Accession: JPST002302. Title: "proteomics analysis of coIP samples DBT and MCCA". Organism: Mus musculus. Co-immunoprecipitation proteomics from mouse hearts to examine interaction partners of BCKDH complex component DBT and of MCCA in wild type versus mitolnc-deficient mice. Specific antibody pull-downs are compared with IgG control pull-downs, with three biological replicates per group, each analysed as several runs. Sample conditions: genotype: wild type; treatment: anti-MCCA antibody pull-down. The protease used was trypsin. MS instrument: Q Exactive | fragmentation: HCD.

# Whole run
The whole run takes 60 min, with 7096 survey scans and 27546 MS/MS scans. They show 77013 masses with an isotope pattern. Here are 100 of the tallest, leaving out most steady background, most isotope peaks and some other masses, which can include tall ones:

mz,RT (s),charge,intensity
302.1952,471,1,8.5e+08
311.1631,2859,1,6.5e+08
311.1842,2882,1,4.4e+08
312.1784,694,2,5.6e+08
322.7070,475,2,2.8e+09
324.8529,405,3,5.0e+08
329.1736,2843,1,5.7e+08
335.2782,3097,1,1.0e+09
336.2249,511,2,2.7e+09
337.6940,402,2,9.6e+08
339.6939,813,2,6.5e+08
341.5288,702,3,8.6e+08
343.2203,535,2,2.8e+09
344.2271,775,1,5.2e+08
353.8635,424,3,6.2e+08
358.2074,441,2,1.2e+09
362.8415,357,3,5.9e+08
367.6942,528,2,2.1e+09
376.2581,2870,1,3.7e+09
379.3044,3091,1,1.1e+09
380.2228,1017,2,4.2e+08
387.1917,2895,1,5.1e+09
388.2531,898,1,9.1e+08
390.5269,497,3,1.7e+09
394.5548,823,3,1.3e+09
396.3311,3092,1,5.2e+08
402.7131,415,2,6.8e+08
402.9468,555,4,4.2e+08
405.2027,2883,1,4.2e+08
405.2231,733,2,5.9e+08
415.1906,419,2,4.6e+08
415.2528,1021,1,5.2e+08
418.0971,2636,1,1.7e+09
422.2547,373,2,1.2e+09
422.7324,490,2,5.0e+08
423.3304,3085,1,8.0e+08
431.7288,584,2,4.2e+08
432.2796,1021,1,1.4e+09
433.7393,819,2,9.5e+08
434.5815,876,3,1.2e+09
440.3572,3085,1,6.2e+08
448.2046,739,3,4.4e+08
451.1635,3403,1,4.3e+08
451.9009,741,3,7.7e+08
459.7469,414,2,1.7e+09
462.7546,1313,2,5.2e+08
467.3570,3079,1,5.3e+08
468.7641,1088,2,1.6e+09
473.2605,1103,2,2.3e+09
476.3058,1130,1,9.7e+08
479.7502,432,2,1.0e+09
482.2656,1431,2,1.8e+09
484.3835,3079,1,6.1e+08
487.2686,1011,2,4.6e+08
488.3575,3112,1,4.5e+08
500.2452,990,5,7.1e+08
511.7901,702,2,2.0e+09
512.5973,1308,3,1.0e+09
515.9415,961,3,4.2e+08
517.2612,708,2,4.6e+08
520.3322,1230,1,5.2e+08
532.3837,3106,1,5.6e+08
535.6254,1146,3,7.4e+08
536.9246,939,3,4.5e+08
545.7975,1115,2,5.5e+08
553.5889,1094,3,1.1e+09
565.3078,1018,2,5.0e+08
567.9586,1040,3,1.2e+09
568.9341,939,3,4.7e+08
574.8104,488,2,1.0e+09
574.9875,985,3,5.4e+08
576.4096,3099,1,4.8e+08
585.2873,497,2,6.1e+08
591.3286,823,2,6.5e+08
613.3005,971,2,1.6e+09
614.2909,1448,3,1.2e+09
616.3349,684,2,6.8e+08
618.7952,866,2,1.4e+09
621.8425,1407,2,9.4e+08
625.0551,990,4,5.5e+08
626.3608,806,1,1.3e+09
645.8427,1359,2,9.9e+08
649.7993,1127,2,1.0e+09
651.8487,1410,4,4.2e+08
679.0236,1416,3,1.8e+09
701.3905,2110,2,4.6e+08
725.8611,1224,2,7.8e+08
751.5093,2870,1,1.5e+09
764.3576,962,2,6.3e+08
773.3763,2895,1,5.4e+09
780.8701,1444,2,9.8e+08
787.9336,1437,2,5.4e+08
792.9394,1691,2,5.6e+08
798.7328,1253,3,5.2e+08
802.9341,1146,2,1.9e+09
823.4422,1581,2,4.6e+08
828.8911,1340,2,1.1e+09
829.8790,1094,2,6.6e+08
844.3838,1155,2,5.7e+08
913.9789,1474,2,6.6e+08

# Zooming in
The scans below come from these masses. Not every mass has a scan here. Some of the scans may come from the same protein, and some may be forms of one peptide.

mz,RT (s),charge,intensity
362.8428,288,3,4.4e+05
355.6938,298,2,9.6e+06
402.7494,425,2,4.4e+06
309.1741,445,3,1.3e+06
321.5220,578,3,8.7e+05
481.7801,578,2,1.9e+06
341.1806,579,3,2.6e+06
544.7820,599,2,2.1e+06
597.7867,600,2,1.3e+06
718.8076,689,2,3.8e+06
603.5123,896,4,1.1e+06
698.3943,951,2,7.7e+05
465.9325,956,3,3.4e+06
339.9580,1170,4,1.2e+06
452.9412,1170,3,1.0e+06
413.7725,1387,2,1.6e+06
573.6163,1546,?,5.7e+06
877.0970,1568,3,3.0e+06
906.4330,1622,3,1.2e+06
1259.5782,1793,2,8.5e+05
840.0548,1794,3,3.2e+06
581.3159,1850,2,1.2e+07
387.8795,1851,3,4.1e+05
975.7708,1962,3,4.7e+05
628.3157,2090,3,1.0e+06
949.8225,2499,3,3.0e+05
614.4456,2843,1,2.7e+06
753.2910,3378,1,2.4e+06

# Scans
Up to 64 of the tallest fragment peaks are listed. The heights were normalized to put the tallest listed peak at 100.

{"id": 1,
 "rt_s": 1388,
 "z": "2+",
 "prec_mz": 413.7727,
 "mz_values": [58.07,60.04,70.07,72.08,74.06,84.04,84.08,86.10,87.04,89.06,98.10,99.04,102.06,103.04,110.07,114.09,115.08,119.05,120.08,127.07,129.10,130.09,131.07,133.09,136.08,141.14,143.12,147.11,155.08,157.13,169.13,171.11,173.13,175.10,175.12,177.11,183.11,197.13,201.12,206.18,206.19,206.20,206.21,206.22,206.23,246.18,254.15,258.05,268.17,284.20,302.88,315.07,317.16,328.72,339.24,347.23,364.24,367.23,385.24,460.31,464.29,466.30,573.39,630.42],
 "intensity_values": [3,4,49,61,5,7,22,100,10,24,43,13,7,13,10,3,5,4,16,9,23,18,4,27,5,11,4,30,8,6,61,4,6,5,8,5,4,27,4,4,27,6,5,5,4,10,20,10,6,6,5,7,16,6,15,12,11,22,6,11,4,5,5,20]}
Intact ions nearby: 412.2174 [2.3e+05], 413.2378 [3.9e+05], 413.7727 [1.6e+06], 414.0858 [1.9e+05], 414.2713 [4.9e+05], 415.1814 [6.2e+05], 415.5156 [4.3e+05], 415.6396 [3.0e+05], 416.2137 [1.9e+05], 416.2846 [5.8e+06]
Peptide call: VPGLVTLK
Confidence in the match: 0.99
Also possible: none found
Ion assignments: 147.11 y1, 460.31 y4, 573.39 y5, 630.42 y6, 364.24 y7++, 197.13 b2, 254.15 b3, 367.23 b4, 466.30 b5, 129.10 y1-H2O, 130.09 y1-NH3, 169.13 a2, 339.24 a4, 143.12 int(GL-CO), 155.08 int(PG), 171.11 int(GL), 173.13 int(VT-CO), 183.11 int(VT-H2O), 201.12 int(VT), 268.17 int(PGL), 70.07 immonium P, 72.08 immonium V, 74.06 immonium T, 84.08 immonium K-NH3, 86.10 immonium L/I

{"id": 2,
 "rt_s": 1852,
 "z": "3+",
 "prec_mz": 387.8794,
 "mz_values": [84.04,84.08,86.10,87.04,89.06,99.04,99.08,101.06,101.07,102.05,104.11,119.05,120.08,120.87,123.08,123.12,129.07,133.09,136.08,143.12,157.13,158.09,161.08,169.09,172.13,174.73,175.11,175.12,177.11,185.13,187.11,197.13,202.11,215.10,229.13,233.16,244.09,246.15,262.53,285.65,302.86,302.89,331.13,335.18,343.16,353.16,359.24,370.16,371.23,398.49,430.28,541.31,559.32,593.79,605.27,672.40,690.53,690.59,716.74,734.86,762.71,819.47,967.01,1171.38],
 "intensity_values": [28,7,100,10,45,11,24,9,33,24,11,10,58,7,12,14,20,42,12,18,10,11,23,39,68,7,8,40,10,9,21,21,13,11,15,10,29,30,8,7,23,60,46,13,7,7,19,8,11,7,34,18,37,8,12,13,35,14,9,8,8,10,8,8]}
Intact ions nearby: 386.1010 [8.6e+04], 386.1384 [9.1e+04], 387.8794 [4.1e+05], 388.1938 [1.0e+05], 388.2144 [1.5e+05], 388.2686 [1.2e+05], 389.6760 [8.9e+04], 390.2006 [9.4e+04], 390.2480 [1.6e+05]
Peptide call: GADVFLEALAR
Confidence in the match: 0.99
Also possible: none found
Ion assignments: 175.12 y1, 246.15 y2, 359.24 y3, 430.28 y4, 559.32 y5, 672.40 y6, 819.47 y7, 129.07 b2, 244.09 b3, 343.16 b4, 158.09 y1-NH3, 229.13 y2-NH3, 541.31 y5-H2O, 101.07 a2, 84.04 immonium E-H2O, 86.10 immonium L/I, 102.05 immonium E, 120.08 immonium F

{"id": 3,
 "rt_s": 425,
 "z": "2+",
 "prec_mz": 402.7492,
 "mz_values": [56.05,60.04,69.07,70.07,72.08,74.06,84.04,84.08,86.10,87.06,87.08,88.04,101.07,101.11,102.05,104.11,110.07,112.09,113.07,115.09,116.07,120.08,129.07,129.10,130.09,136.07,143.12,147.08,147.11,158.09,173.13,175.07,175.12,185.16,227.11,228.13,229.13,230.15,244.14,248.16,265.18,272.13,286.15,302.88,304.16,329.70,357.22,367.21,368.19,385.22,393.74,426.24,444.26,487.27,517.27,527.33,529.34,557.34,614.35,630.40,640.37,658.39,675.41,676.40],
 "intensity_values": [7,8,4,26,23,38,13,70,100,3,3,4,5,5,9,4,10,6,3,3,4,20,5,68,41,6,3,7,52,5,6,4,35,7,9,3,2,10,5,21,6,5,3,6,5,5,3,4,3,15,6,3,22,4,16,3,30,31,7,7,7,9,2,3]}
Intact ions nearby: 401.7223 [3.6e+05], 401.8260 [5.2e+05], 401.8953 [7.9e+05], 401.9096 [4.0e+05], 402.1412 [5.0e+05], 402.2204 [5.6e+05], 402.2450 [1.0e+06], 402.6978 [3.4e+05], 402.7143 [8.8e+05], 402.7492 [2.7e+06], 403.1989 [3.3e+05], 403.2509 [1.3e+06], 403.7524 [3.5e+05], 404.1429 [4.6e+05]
Peptide call: SRLSITK
Confidence in the match: 0.98
Also possible: none found
Ion assignments: 147.11 y1, 248.16 y2, 244.14 b2, 357.22 b3, 444.26 b4, 557.34 b5, 658.39 b6, 329.70 b6++, 129.10 y1-H2O, 130.09 y1-NH3, 230.15 y2-H2O, 227.11 b2-NH3, 426.24 b4-H2O, 640.37 b6-H2O, 60.04 a1, 529.34 a5, 393.74 p-H2O++, 74.06 immonium T, 84.08 immonium K-NH3, 86.10 immonium L/I, 101.11 immonium K, 112.09 immonium R-NH3

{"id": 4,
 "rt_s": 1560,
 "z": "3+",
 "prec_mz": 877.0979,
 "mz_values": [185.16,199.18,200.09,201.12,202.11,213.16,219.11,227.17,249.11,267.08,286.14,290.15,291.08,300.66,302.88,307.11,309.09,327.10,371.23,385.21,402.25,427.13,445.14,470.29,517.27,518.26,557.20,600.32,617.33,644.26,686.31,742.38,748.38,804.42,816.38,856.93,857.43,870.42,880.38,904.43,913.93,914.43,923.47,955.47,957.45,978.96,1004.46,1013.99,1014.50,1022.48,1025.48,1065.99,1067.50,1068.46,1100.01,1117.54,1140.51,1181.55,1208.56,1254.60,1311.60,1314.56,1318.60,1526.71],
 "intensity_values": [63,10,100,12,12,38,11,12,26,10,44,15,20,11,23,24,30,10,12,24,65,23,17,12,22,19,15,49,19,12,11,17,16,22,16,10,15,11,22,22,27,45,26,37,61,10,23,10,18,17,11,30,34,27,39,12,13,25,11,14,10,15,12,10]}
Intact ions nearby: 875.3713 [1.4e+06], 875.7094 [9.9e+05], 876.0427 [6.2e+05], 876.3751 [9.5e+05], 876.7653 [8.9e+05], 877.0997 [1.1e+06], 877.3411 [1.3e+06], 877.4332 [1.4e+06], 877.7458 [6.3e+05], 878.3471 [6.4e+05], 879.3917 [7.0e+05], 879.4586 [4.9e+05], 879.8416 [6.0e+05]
Peptide call: ISLTGVDDNTNWSYEKHWPRIP picked at isotope +1
Confidence in the match: 0.35
Also possible: none found
Ion assignments: 857.43 y13++, 914.43 y14++, 201.12 b2

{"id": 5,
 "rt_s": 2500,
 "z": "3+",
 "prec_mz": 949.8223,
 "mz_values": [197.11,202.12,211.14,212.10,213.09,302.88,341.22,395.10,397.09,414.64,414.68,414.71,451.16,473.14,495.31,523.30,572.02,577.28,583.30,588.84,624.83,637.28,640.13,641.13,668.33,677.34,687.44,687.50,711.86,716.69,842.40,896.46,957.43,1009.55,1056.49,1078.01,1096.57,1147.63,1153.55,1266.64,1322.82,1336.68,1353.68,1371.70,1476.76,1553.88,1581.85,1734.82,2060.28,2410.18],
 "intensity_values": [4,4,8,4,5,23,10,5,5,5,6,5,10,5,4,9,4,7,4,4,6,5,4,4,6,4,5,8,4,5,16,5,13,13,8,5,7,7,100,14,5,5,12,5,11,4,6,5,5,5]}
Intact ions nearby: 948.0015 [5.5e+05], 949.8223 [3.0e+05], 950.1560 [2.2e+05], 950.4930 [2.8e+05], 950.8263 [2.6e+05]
Peptide call: [+26.0157]-VIFHPEFLSSTSPLLPVDYEEFVR
Confidence in the match: 0.30
Also possible: none found
Ion assignments: 842.40 y6, 957.43 y7, 1056.49 y8, 1153.55 y9, 577.28 y9++, 1266.64 y10, 1476.76 y12, 523.30 b4, 896.46 b7, 1009.55 b8, 1096.57 b9, 1371.70 b12, 583.30 b10-H2O++, 1353.68 b12-H2O, 677.34 b12-H2O++, 495.31 a4, 211.14 int(PL)

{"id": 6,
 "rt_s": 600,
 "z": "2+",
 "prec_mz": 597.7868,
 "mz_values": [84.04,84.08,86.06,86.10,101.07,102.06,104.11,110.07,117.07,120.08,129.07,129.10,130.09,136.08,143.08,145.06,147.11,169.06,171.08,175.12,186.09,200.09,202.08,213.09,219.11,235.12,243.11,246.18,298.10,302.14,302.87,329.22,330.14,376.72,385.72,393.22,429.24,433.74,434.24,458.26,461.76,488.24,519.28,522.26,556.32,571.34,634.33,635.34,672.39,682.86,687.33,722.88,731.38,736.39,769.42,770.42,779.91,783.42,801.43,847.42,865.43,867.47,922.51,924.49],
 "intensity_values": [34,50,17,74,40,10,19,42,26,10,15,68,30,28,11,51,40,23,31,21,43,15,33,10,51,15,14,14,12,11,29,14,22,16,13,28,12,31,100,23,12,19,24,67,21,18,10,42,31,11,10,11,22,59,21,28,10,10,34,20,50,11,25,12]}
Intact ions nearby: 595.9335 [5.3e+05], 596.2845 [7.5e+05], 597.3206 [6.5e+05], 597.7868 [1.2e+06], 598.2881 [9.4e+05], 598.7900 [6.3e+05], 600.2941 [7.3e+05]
Peptide call: SGGQETIEM[+15.9949]VK
Confidence in the match: 0.99
Also possible: none found
Ion assignments: 147.11 y1, 246.18 y2, 393.22 y3, 522.26 y4, 635.34 y5, 736.39 y6, 865.43 y7, 145.06 b2, 202.08 b3, 330.14 b4, 129.10 y1-H2O, 130.09 y1-NH3, 329.22 y3-CH4SO, 458.26 y4-CH4SO, 571.34 y5-CH4SO, 672.39 y6-CH4SO, 801.43 y7-CH4SO, 847.42 y7-H2O, 488.24 y8-H2O++, 117.07 a2, 302.14 a4, 243.11 int(GGQ), 84.04 immonium E-H2O, 84.08 immonium K-NH3, 86.10 immonium L/I, 101.07 immonium Q, 102.06 immonium E

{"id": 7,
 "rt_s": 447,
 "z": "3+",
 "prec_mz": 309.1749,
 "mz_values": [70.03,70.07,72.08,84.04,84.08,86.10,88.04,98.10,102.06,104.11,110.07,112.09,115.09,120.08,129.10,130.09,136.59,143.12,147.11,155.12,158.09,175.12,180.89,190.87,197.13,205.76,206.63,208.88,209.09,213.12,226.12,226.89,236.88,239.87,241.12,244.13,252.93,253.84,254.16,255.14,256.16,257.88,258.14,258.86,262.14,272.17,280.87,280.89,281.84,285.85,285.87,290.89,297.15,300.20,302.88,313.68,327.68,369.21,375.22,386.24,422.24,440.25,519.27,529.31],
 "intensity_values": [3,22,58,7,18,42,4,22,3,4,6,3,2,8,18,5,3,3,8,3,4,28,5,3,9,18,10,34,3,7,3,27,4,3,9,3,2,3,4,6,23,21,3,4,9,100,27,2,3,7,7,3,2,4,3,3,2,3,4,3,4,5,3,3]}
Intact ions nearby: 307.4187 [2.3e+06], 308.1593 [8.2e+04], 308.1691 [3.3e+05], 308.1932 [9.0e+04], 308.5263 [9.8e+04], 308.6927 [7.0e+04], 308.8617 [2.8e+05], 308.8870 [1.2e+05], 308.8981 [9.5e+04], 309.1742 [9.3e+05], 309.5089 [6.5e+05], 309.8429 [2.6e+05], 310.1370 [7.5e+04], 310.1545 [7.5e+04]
Peptide call: no peptide assigned

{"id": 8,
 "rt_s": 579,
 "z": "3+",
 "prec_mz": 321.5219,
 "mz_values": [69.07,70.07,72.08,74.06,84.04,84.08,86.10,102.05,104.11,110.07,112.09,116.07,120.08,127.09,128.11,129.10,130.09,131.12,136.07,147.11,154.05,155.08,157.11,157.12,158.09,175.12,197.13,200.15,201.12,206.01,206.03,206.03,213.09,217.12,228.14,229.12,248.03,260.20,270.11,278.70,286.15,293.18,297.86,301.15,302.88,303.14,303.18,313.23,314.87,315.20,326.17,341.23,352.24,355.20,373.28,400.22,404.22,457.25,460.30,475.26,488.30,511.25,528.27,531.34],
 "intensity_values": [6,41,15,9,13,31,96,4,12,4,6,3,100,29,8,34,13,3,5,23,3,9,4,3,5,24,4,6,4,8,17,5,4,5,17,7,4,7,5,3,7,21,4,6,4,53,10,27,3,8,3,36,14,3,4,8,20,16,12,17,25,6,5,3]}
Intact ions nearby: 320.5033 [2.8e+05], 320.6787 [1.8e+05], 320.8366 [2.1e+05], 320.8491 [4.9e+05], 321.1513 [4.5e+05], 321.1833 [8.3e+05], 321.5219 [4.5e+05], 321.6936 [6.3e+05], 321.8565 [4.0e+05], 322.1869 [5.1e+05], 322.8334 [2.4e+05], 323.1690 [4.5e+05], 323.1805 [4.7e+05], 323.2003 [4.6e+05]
Peptide call: RAIFATQR
Confidence in the match: 0.99
Also possible: none found
Ion assignments: 175.12 y1, 303.18 y2, 404.22 y3, 475.26 y4, 228.14 b2, 341.23 b3, 157.11 y1-H2O, 158.09 y1-NH3, 286.15 y2-NH3, 457.25 y4-H2O, 200.15 a2, 313.23 a3, 301.15 int(ATQ), 74.06 immonium T, 84.04 immonium Q-NH3, 86.10 immonium L/I, 112.09 immonium R-NH3, 120.08 immonium F

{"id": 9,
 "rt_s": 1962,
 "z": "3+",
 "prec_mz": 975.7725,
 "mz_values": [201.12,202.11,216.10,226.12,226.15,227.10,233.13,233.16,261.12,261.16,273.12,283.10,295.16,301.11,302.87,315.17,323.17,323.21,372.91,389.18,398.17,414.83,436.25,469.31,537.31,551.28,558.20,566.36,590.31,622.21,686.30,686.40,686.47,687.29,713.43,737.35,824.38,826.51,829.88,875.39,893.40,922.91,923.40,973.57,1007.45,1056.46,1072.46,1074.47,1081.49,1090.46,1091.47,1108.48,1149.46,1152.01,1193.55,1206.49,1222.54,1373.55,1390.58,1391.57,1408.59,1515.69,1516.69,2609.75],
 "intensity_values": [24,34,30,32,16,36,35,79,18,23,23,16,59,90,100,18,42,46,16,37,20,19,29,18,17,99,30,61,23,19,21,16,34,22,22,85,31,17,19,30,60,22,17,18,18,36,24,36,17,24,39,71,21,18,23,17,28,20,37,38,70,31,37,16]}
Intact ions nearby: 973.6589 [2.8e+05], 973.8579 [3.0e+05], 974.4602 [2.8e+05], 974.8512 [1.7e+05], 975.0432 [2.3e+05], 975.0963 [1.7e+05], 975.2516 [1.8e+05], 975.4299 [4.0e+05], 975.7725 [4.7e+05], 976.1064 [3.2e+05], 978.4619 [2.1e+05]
Peptide call: not identified

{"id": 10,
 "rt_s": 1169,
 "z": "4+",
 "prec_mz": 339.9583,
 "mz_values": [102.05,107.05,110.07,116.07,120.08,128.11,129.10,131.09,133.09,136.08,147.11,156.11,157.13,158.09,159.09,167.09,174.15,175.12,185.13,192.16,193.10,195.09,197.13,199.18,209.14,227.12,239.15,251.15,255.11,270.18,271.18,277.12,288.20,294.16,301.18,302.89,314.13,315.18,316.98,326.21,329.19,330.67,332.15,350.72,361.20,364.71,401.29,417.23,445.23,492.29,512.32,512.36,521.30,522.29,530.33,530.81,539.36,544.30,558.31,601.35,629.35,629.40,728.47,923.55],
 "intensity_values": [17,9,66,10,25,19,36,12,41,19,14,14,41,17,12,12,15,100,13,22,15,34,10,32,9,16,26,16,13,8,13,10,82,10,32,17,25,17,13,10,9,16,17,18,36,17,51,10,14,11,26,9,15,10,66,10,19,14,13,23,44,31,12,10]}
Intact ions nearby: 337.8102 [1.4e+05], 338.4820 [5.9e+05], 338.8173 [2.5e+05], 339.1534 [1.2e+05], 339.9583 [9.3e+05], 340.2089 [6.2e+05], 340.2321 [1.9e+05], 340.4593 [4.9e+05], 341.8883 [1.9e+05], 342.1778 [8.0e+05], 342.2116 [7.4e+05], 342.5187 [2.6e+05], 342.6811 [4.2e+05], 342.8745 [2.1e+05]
Peptide call: ALLHGHVVELLR
Confidence in the match: 0.99
Also possible: none found
Ion assignments: 175.12 y1, 288.20 y2, 401.29 y3, 530.33 y4, 629.40 y5, 728.47 y6, 185.13 b2, 492.29 b5, 629.35 b6, 315.18 b6++, 364.71 b7++, 158.09 y1-NH3, 271.18 y2-NH3, 512.32 y4-H2O, 521.30 y9-H2O++, 157.13 a2, 601.35 a6, 167.09 int(HG-CO), 195.09 int(HG), 251.15 int(LH), 294.16 int(GHV), 332.15 int(HGH), 445.23 int(LHGH), 102.05 immonium E, 110.07 immonium H

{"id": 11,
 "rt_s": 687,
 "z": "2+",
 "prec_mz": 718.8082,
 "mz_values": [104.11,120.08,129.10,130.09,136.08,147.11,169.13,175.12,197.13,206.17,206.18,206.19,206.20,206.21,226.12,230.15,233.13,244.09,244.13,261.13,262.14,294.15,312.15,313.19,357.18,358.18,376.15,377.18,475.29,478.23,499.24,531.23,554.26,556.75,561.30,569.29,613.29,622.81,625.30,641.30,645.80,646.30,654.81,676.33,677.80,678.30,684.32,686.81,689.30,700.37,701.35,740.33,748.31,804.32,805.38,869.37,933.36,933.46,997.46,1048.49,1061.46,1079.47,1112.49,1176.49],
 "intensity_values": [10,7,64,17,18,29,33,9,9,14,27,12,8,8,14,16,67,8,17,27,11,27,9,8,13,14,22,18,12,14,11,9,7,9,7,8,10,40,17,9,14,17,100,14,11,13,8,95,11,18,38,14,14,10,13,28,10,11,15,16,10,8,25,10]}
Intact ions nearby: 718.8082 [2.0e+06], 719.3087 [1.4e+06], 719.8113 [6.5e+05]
Peptide call: M[+15.9949]LDKEDFTM[+31.9898]MK
Confidence in the match: 0.50
Also possible: M[+15.9949]LDKEDFTMM[+31.9898]K [0.40]
Ion assignments (top candidate): 147.11 y1, 689.30 y5, 804.32 y6, 933.36 y7, 1061.46 y8, 531.23 y8++, 1176.49 y9, 261.13 b2, 376.15 b3, 748.31 b6, 129.10 y1-H2O, 130.09 y1-NH3, 197.13 b2-CH4SO, 312.15 b3-CH4SO, 569.29 b5-CH4SO, 684.32 b6-CH4SO, 233.13 a2, 686.81 p-CH4SO++, 120.08 immonium F

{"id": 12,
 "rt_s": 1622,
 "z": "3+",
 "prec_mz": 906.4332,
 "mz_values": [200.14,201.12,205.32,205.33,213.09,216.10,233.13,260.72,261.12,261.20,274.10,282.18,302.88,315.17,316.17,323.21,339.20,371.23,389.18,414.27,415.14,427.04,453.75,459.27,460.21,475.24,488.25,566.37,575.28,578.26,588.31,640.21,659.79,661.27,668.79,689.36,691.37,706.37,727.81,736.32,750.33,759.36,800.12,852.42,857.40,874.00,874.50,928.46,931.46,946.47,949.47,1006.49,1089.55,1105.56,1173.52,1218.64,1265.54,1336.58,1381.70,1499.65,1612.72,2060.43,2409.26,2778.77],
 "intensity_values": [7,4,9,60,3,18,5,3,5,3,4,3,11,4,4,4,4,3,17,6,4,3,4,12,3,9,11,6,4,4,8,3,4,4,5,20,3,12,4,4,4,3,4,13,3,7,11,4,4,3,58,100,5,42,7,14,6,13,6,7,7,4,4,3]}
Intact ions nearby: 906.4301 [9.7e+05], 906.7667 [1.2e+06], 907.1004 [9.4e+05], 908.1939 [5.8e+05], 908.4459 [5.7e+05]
Peptide call: AKVTGDEWGDNYYLVGPYTEQGVR
Confidence in the match: 0.90
Also possible: none found
Ion assignments: 459.27 y4, 588.31 y5, 689.36 y6, 852.42 y7, 949.47 y8, 475.24 y8++, 1006.49 y9, 1105.56 y10, 1218.64 y11, 1381.70 y12, 200.14 b2, 1173.52 b11, 1336.58 b12, 668.79 b12++, 1499.65 b13, 750.33 b13++, 1612.72 b14, 931.46 y8-H2O, 282.18 b3-NH3, 578.26 b11-H2O++, 659.79 b12-H2O++, 201.12 int(VT), 233.13 int(PY-CO), 261.12 int(PY), 274.10 int(TGD)

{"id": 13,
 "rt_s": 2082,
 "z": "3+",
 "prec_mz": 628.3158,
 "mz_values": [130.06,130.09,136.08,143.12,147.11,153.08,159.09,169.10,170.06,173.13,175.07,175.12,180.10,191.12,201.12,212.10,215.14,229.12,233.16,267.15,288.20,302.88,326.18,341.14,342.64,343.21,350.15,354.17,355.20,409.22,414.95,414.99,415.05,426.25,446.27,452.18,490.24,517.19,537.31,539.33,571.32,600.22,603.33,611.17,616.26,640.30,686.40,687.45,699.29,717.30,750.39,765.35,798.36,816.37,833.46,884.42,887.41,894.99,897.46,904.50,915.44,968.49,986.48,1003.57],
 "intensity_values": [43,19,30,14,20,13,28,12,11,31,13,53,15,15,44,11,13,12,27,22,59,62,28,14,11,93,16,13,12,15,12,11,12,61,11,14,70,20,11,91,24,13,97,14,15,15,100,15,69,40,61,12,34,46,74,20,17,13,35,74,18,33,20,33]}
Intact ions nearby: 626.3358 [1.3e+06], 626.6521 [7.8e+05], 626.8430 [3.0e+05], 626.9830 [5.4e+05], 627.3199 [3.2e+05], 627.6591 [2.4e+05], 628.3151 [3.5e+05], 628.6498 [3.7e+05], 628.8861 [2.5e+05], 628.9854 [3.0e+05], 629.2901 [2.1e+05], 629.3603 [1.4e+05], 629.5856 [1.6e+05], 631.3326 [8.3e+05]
Peptide call: VN[+0.9840]GSEQTVVAFFIM[+15.9949]PAR
Confidence in the match: 0.98
Also possible: none found
Ion assignments: 175.12 y1, 343.21 y3, 490.24 y4, 603.33 y5, 750.39 y6, 897.46 y7, 968.49 y8, 616.26 b6, 717.30 b7, 816.37 b8, 915.44 b9, 986.48 b10, 326.18 y3-NH3, 426.25 y4-CH4SO, 539.33 y5-CH4SO, 686.40 y6-CH4SO, 833.46 y7-CH4SO, 904.50 y8-CH4SO, 1003.57 y9-CH4SO, 341.14 b4-H2O, 699.29 b7-H2O, 798.36 b8-H2O

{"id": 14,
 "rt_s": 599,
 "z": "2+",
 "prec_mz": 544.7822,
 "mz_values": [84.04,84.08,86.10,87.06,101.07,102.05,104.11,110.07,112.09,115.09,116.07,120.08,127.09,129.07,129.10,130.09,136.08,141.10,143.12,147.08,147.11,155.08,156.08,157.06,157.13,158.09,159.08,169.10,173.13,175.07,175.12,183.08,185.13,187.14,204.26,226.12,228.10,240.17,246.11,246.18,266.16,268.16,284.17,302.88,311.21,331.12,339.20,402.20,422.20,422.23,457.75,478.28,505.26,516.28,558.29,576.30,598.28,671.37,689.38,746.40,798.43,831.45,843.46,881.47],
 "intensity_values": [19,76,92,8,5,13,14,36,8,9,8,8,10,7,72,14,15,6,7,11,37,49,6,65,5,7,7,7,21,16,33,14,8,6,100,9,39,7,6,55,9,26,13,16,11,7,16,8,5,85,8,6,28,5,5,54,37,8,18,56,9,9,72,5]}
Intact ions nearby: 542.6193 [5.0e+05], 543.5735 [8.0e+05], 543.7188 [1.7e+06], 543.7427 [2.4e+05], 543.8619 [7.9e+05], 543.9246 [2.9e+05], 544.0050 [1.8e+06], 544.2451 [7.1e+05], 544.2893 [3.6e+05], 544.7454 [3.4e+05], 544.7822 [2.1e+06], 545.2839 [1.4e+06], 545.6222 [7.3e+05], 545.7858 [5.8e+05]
Peptide call: SSAPGIAGSDVK
Confidence in the match: 0.99
Also possible: none found
Ion assignments: 147.11 y1, 246.18 y2, 505.26 y5, 576.30 y6, 689.38 y7, 746.40 y8, 843.46 y9, 422.23 y9++, 457.75 y10++, 175.07 b2, 246.11 b3, 129.10 y1-H2O, 130.09 y1-NH3, 558.29 y6-H2O, 671.37 y7-H2O, 157.06 b2-H2O, 228.10 b3-H2O, 147.08 a2, 101.07 int(AG-CO), 127.09 int(PG-CO), 129.07 int(AG), 141.10 int(AP-CO), 155.08 int(PG), 157.13 int(IA-CO), 159.08 int(SA), 169.10 int(AP), 185.13 int(IA), 226.12 int(APG), 268.16 int(PGI), 331.12 int(AGSD), 339.20 int(APGI), 84.08 immonium K-NH3, 86.10 immonium L/I

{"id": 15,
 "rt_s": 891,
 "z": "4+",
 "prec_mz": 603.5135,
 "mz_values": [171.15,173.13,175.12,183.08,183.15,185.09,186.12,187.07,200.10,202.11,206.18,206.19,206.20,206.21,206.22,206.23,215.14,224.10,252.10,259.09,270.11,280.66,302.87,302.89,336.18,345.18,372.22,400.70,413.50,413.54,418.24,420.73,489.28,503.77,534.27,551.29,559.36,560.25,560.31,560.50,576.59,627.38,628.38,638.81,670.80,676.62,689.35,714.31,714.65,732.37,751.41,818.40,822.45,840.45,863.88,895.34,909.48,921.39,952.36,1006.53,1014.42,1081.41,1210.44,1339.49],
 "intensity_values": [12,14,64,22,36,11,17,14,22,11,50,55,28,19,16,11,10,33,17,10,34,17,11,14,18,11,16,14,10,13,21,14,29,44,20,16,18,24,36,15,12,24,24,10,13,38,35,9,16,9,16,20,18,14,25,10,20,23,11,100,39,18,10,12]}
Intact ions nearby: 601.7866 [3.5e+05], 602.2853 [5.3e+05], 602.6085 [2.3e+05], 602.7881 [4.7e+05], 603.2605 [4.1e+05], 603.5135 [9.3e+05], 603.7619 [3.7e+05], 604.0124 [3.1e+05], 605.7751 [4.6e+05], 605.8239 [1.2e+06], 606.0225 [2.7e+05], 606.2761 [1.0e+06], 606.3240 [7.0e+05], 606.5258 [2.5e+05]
Peptide call: DGPLGEDSERYDEEEEAAKDR picked at isotope +1
Confidence in the match: 0.99
Also possible: none found
Ion assignments: 175.12 y1, 418.24 y3, 489.28 y4, 560.31 y5, 280.66 y5++, 689.35 y6, 345.18 y6++, 818.40 y7, 863.88 y14++, 921.39 y15++, 1014.42 y17++, 676.62 y17+++, 714.31 y18+++, 560.25 y19++++, 270.11 b3, 336.18 y6-H2O++, 400.70 y7-H2O++, 252.10 b3-H2O, 560.50 y19++++ 13C, 714.65 y18+++ 13C

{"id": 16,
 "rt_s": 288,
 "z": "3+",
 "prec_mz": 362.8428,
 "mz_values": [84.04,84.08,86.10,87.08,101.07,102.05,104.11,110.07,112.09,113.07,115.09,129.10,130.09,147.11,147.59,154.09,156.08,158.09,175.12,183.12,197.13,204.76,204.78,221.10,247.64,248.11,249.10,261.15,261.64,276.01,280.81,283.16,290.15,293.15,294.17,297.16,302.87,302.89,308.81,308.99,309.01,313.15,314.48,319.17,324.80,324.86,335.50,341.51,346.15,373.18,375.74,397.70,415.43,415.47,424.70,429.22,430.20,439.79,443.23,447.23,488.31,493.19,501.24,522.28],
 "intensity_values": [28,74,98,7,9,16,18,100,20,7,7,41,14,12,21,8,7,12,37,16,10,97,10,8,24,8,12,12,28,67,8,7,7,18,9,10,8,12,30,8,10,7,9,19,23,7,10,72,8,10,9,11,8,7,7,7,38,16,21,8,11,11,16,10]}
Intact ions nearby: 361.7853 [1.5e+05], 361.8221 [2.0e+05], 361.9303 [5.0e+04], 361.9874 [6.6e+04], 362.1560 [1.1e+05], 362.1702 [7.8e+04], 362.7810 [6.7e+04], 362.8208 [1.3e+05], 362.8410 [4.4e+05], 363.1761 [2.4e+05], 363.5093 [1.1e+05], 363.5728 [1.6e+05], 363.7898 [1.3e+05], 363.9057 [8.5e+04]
Peptide call: HRVEAGM[+15.9949]DR
Confidence in the match: 0.95
Also possible: none found
Ion assignments: 175.12 y1, 290.15 y2, 294.17 b2, 147.59 b2++, 522.28 b4, 261.64 b4++, 297.16 b5++, 158.09 y1-NH3, 373.18 y3-CH4SO, 430.20 y4-CH4SO, 501.24 y5-CH4SO, 341.51 p-CH4SO+++, 84.04 immonium E-H2O, 102.05 immonium E, 110.07 immonium H, 112.09 immonium R-NH3

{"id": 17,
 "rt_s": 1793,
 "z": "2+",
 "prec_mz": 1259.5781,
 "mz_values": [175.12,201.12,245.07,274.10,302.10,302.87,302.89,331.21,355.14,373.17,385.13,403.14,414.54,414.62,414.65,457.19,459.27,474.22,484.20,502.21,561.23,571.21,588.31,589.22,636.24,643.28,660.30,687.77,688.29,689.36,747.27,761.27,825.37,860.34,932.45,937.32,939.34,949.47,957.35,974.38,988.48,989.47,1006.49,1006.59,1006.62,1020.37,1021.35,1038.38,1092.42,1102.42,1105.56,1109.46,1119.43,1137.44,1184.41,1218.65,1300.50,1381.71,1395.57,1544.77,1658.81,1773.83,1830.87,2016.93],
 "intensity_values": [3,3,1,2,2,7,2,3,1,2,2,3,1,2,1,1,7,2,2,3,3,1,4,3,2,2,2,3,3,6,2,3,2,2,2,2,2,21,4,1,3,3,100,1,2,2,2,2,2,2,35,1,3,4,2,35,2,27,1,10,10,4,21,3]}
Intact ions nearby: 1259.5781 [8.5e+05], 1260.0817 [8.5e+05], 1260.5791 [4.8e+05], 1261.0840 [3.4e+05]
Relative to scan 12, the neutral mass is about 199.14 Da lighter. Shared peaks include that scan's y4, y5, y6, y8, y9, y10, y11 and y12. Shifted by that mass: that scan's b11 to 974.38 (b9 here), b12 to 1137.44 (b10 here), b13 to 1300.50 (b11 here).
Peptide call: VTGDEWGDNYYLVGPYTEQGVR
Confidence in the match: 0.99
Also possible: none found
Ion assignments: 175.12 y1, 331.21 y3, 459.27 y4, 588.31 y5, 689.36 y6, 949.47 y8, 1006.49 y9, 1105.56 y10, 1218.65 y11, 1381.71 y12, 1544.77 y13, 1658.81 y14, 1773.83 y15, 1830.87 y16, 2016.93 y17, 201.12 b2, 373.17 b4, 502.21 b5, 688.29 b6, 860.34 b8, 974.38 b9, 1137.44 b10, 1300.50 b11, 932.45 y8-NH3, 988.48 y9-H2O, 989.47 y9-NH3, 484.20 b5-H2O, 957.35 b9-NH3, 1119.43 b10-H2O, 1395.57 b12-H2O, 474.22 a5, 660.30 a6, 245.07 int(DE), 274.10 int(TGD), 302.10 int(GDE), 403.14 int(TGDE)

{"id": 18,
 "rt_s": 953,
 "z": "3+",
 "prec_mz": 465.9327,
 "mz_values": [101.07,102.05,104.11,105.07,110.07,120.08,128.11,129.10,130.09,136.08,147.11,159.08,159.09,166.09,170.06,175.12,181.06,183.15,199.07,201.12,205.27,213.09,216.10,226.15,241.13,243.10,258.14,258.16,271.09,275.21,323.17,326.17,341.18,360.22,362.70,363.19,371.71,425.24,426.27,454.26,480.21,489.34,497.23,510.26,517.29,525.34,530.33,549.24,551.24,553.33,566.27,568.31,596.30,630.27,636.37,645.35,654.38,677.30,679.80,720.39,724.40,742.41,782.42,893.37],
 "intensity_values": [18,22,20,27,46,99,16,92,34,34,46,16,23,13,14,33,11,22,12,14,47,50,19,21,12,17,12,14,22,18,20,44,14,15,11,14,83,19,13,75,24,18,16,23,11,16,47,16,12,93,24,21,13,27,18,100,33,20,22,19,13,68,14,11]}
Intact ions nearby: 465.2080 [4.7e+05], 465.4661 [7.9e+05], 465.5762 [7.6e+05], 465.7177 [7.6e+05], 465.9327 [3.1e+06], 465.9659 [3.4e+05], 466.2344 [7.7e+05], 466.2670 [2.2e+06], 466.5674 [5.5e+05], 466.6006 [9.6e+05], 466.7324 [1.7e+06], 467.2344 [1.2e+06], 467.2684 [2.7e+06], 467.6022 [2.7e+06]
Peptide call: KPDIVTPN[+0.9840]GLNVK
Confidence in the match: 0.99
Also possible: none found
Ion assignments: 147.11 y1, 360.22 y3, 530.33 y5, 645.35 y6, 742.41 y7, 371.71 y7++, 226.15 b2, 341.18 b3, 454.26 b4, 553.33 b5, 654.38 b6, 129.10 y1-H2O, 130.09 y1-NH3, 105.07 b2-NH3++, 323.17 b3-H2O, 636.37 b6-H2O, 426.27 a4, 525.34 a5, 326.17 int(PDI), 425.24 int(PDIV), 497.23 int(PN[+0.9840]GLN), 596.30 int(PN[+0.9840]GLNV)

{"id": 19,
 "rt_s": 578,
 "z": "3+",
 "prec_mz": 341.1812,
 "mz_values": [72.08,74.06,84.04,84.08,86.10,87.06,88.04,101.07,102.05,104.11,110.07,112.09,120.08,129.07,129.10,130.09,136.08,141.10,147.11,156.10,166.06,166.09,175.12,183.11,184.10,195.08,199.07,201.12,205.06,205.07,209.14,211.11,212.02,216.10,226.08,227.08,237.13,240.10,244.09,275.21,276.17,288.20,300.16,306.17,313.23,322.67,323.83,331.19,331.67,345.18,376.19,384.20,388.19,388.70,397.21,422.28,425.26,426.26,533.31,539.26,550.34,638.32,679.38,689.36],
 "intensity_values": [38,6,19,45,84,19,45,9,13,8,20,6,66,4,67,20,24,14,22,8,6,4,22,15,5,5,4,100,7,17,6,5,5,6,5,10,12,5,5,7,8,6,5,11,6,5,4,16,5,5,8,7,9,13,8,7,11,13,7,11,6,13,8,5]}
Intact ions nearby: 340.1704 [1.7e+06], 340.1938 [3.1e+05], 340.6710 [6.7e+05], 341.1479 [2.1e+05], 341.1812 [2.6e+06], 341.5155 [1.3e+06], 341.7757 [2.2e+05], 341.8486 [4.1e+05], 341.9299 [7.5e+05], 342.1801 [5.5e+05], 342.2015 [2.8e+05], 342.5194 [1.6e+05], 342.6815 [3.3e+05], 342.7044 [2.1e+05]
Peptide call: DLNEQFKK
Confidence in the match: 0.99
Also possible: none found
Ion assignments: 147.11 y1, 74.06 y1++, 275.21 y2, 422.28 y3, 550.34 y4, 679.38 y5, 397.21 y6++, 129.10 y1-H2O, 130.09 y1-NH3, 533.31 y4-NH3, 331.19 y5-H2O++, 388.70 y6-NH3++, 211.11 b2-H2O, 88.04 a1, 201.12 a2, 216.10 int(NE-CO), 226.08 int(NE-H2O), 244.09 int(NE), 276.17 int(FK), 84.04 immonium E-H2O, 84.08 immonium K-NH3, 86.10 immonium L/I, 87.06 immonium N, 101.07 immonium Q, 102.05 immonium E, 120.08 immonium F

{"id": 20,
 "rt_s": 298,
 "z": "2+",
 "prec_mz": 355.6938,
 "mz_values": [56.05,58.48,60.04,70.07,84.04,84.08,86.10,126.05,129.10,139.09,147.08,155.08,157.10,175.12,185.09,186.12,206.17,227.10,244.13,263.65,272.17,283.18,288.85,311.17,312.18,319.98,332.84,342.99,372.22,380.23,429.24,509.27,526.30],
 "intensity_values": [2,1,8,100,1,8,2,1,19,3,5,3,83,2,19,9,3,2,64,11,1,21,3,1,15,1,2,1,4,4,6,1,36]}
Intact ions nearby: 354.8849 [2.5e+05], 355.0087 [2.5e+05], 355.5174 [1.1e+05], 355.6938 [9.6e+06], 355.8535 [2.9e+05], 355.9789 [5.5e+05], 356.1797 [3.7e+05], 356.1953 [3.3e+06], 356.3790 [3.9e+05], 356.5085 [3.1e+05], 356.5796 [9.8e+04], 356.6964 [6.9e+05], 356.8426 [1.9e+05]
Peptide call: unidentified

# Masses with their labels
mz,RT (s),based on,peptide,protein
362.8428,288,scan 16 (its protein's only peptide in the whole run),HRVEAGM[+15.9949]DR,Afdn (rests on one peptide)
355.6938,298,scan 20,not assigned,-
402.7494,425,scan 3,SRLSITK,Ighv2-5
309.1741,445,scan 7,not assigned,-
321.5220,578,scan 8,RAIFATQR,Gys1
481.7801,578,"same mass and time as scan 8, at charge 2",RAIFATQR,Gys1
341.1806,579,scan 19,DLNEQFKK,Cul1
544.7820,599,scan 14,SSAPGIAGSDVK,Gfm2
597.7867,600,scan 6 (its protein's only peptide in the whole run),SGGQETIEM[+15.9949]VK,Dsc2 (rests on one peptide)
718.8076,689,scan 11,M[+15.9949]LDKEDFTM[+31.9898]MK (site uncertain),Gys1
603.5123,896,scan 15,DGPLGEDSERYDEEEEAAKDR picked at isotope +1,Gys1
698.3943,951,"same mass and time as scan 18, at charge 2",KPDIVTPN[+0.9840]GLNVK,Gys1
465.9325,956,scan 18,KPDIVTPN[+0.9840]GLNVK,Gys1
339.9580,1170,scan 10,ALLHGHVVELLR,Gpam
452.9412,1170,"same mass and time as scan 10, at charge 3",ALLHGHVVELLR,Gpam
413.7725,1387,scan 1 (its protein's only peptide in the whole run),VPGLVTLK,Tasor (rests on one peptide)
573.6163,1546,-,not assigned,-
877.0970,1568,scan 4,ISLTGVDDNTNWSYEKHWPRIP picked at isotope +1 (only a guess),-
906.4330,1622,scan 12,AKVTGDEWGDNYYLVGPYTEQGVR,Gys1
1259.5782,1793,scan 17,VTGDEWGDNYYLVGPYTEQGVR,Gys1
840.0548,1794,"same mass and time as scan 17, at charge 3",VTGDEWGDNYYLVGPYTEQGVR,Gys1
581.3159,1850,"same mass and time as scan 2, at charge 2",GADVFLEALAR,Gys1
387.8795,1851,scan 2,GADVFLEALAR,Gys1
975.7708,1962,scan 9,not assigned,-
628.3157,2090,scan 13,VN[+0.9840]GSEQTVVAFFIM[+15.9949]PAR,Gys1
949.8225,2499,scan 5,[+26.0157]-VIFHPEFLSSTSPLLPVDYEEFVR (only a guess),"Gys1, if the peptide is right"
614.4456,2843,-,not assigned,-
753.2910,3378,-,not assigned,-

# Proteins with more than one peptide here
- Scans 2, 8, 11, 12, 13, 15, 17 and 18: 8 peptides of Glycogen [starch] synthase, muscle (Gys1, Q9Z1E4). These scans cover residues 51-74, 273-285, 338-348, 355-371, 419-437 and 665-685 of its 738 residues. Scan 5 may belong here too.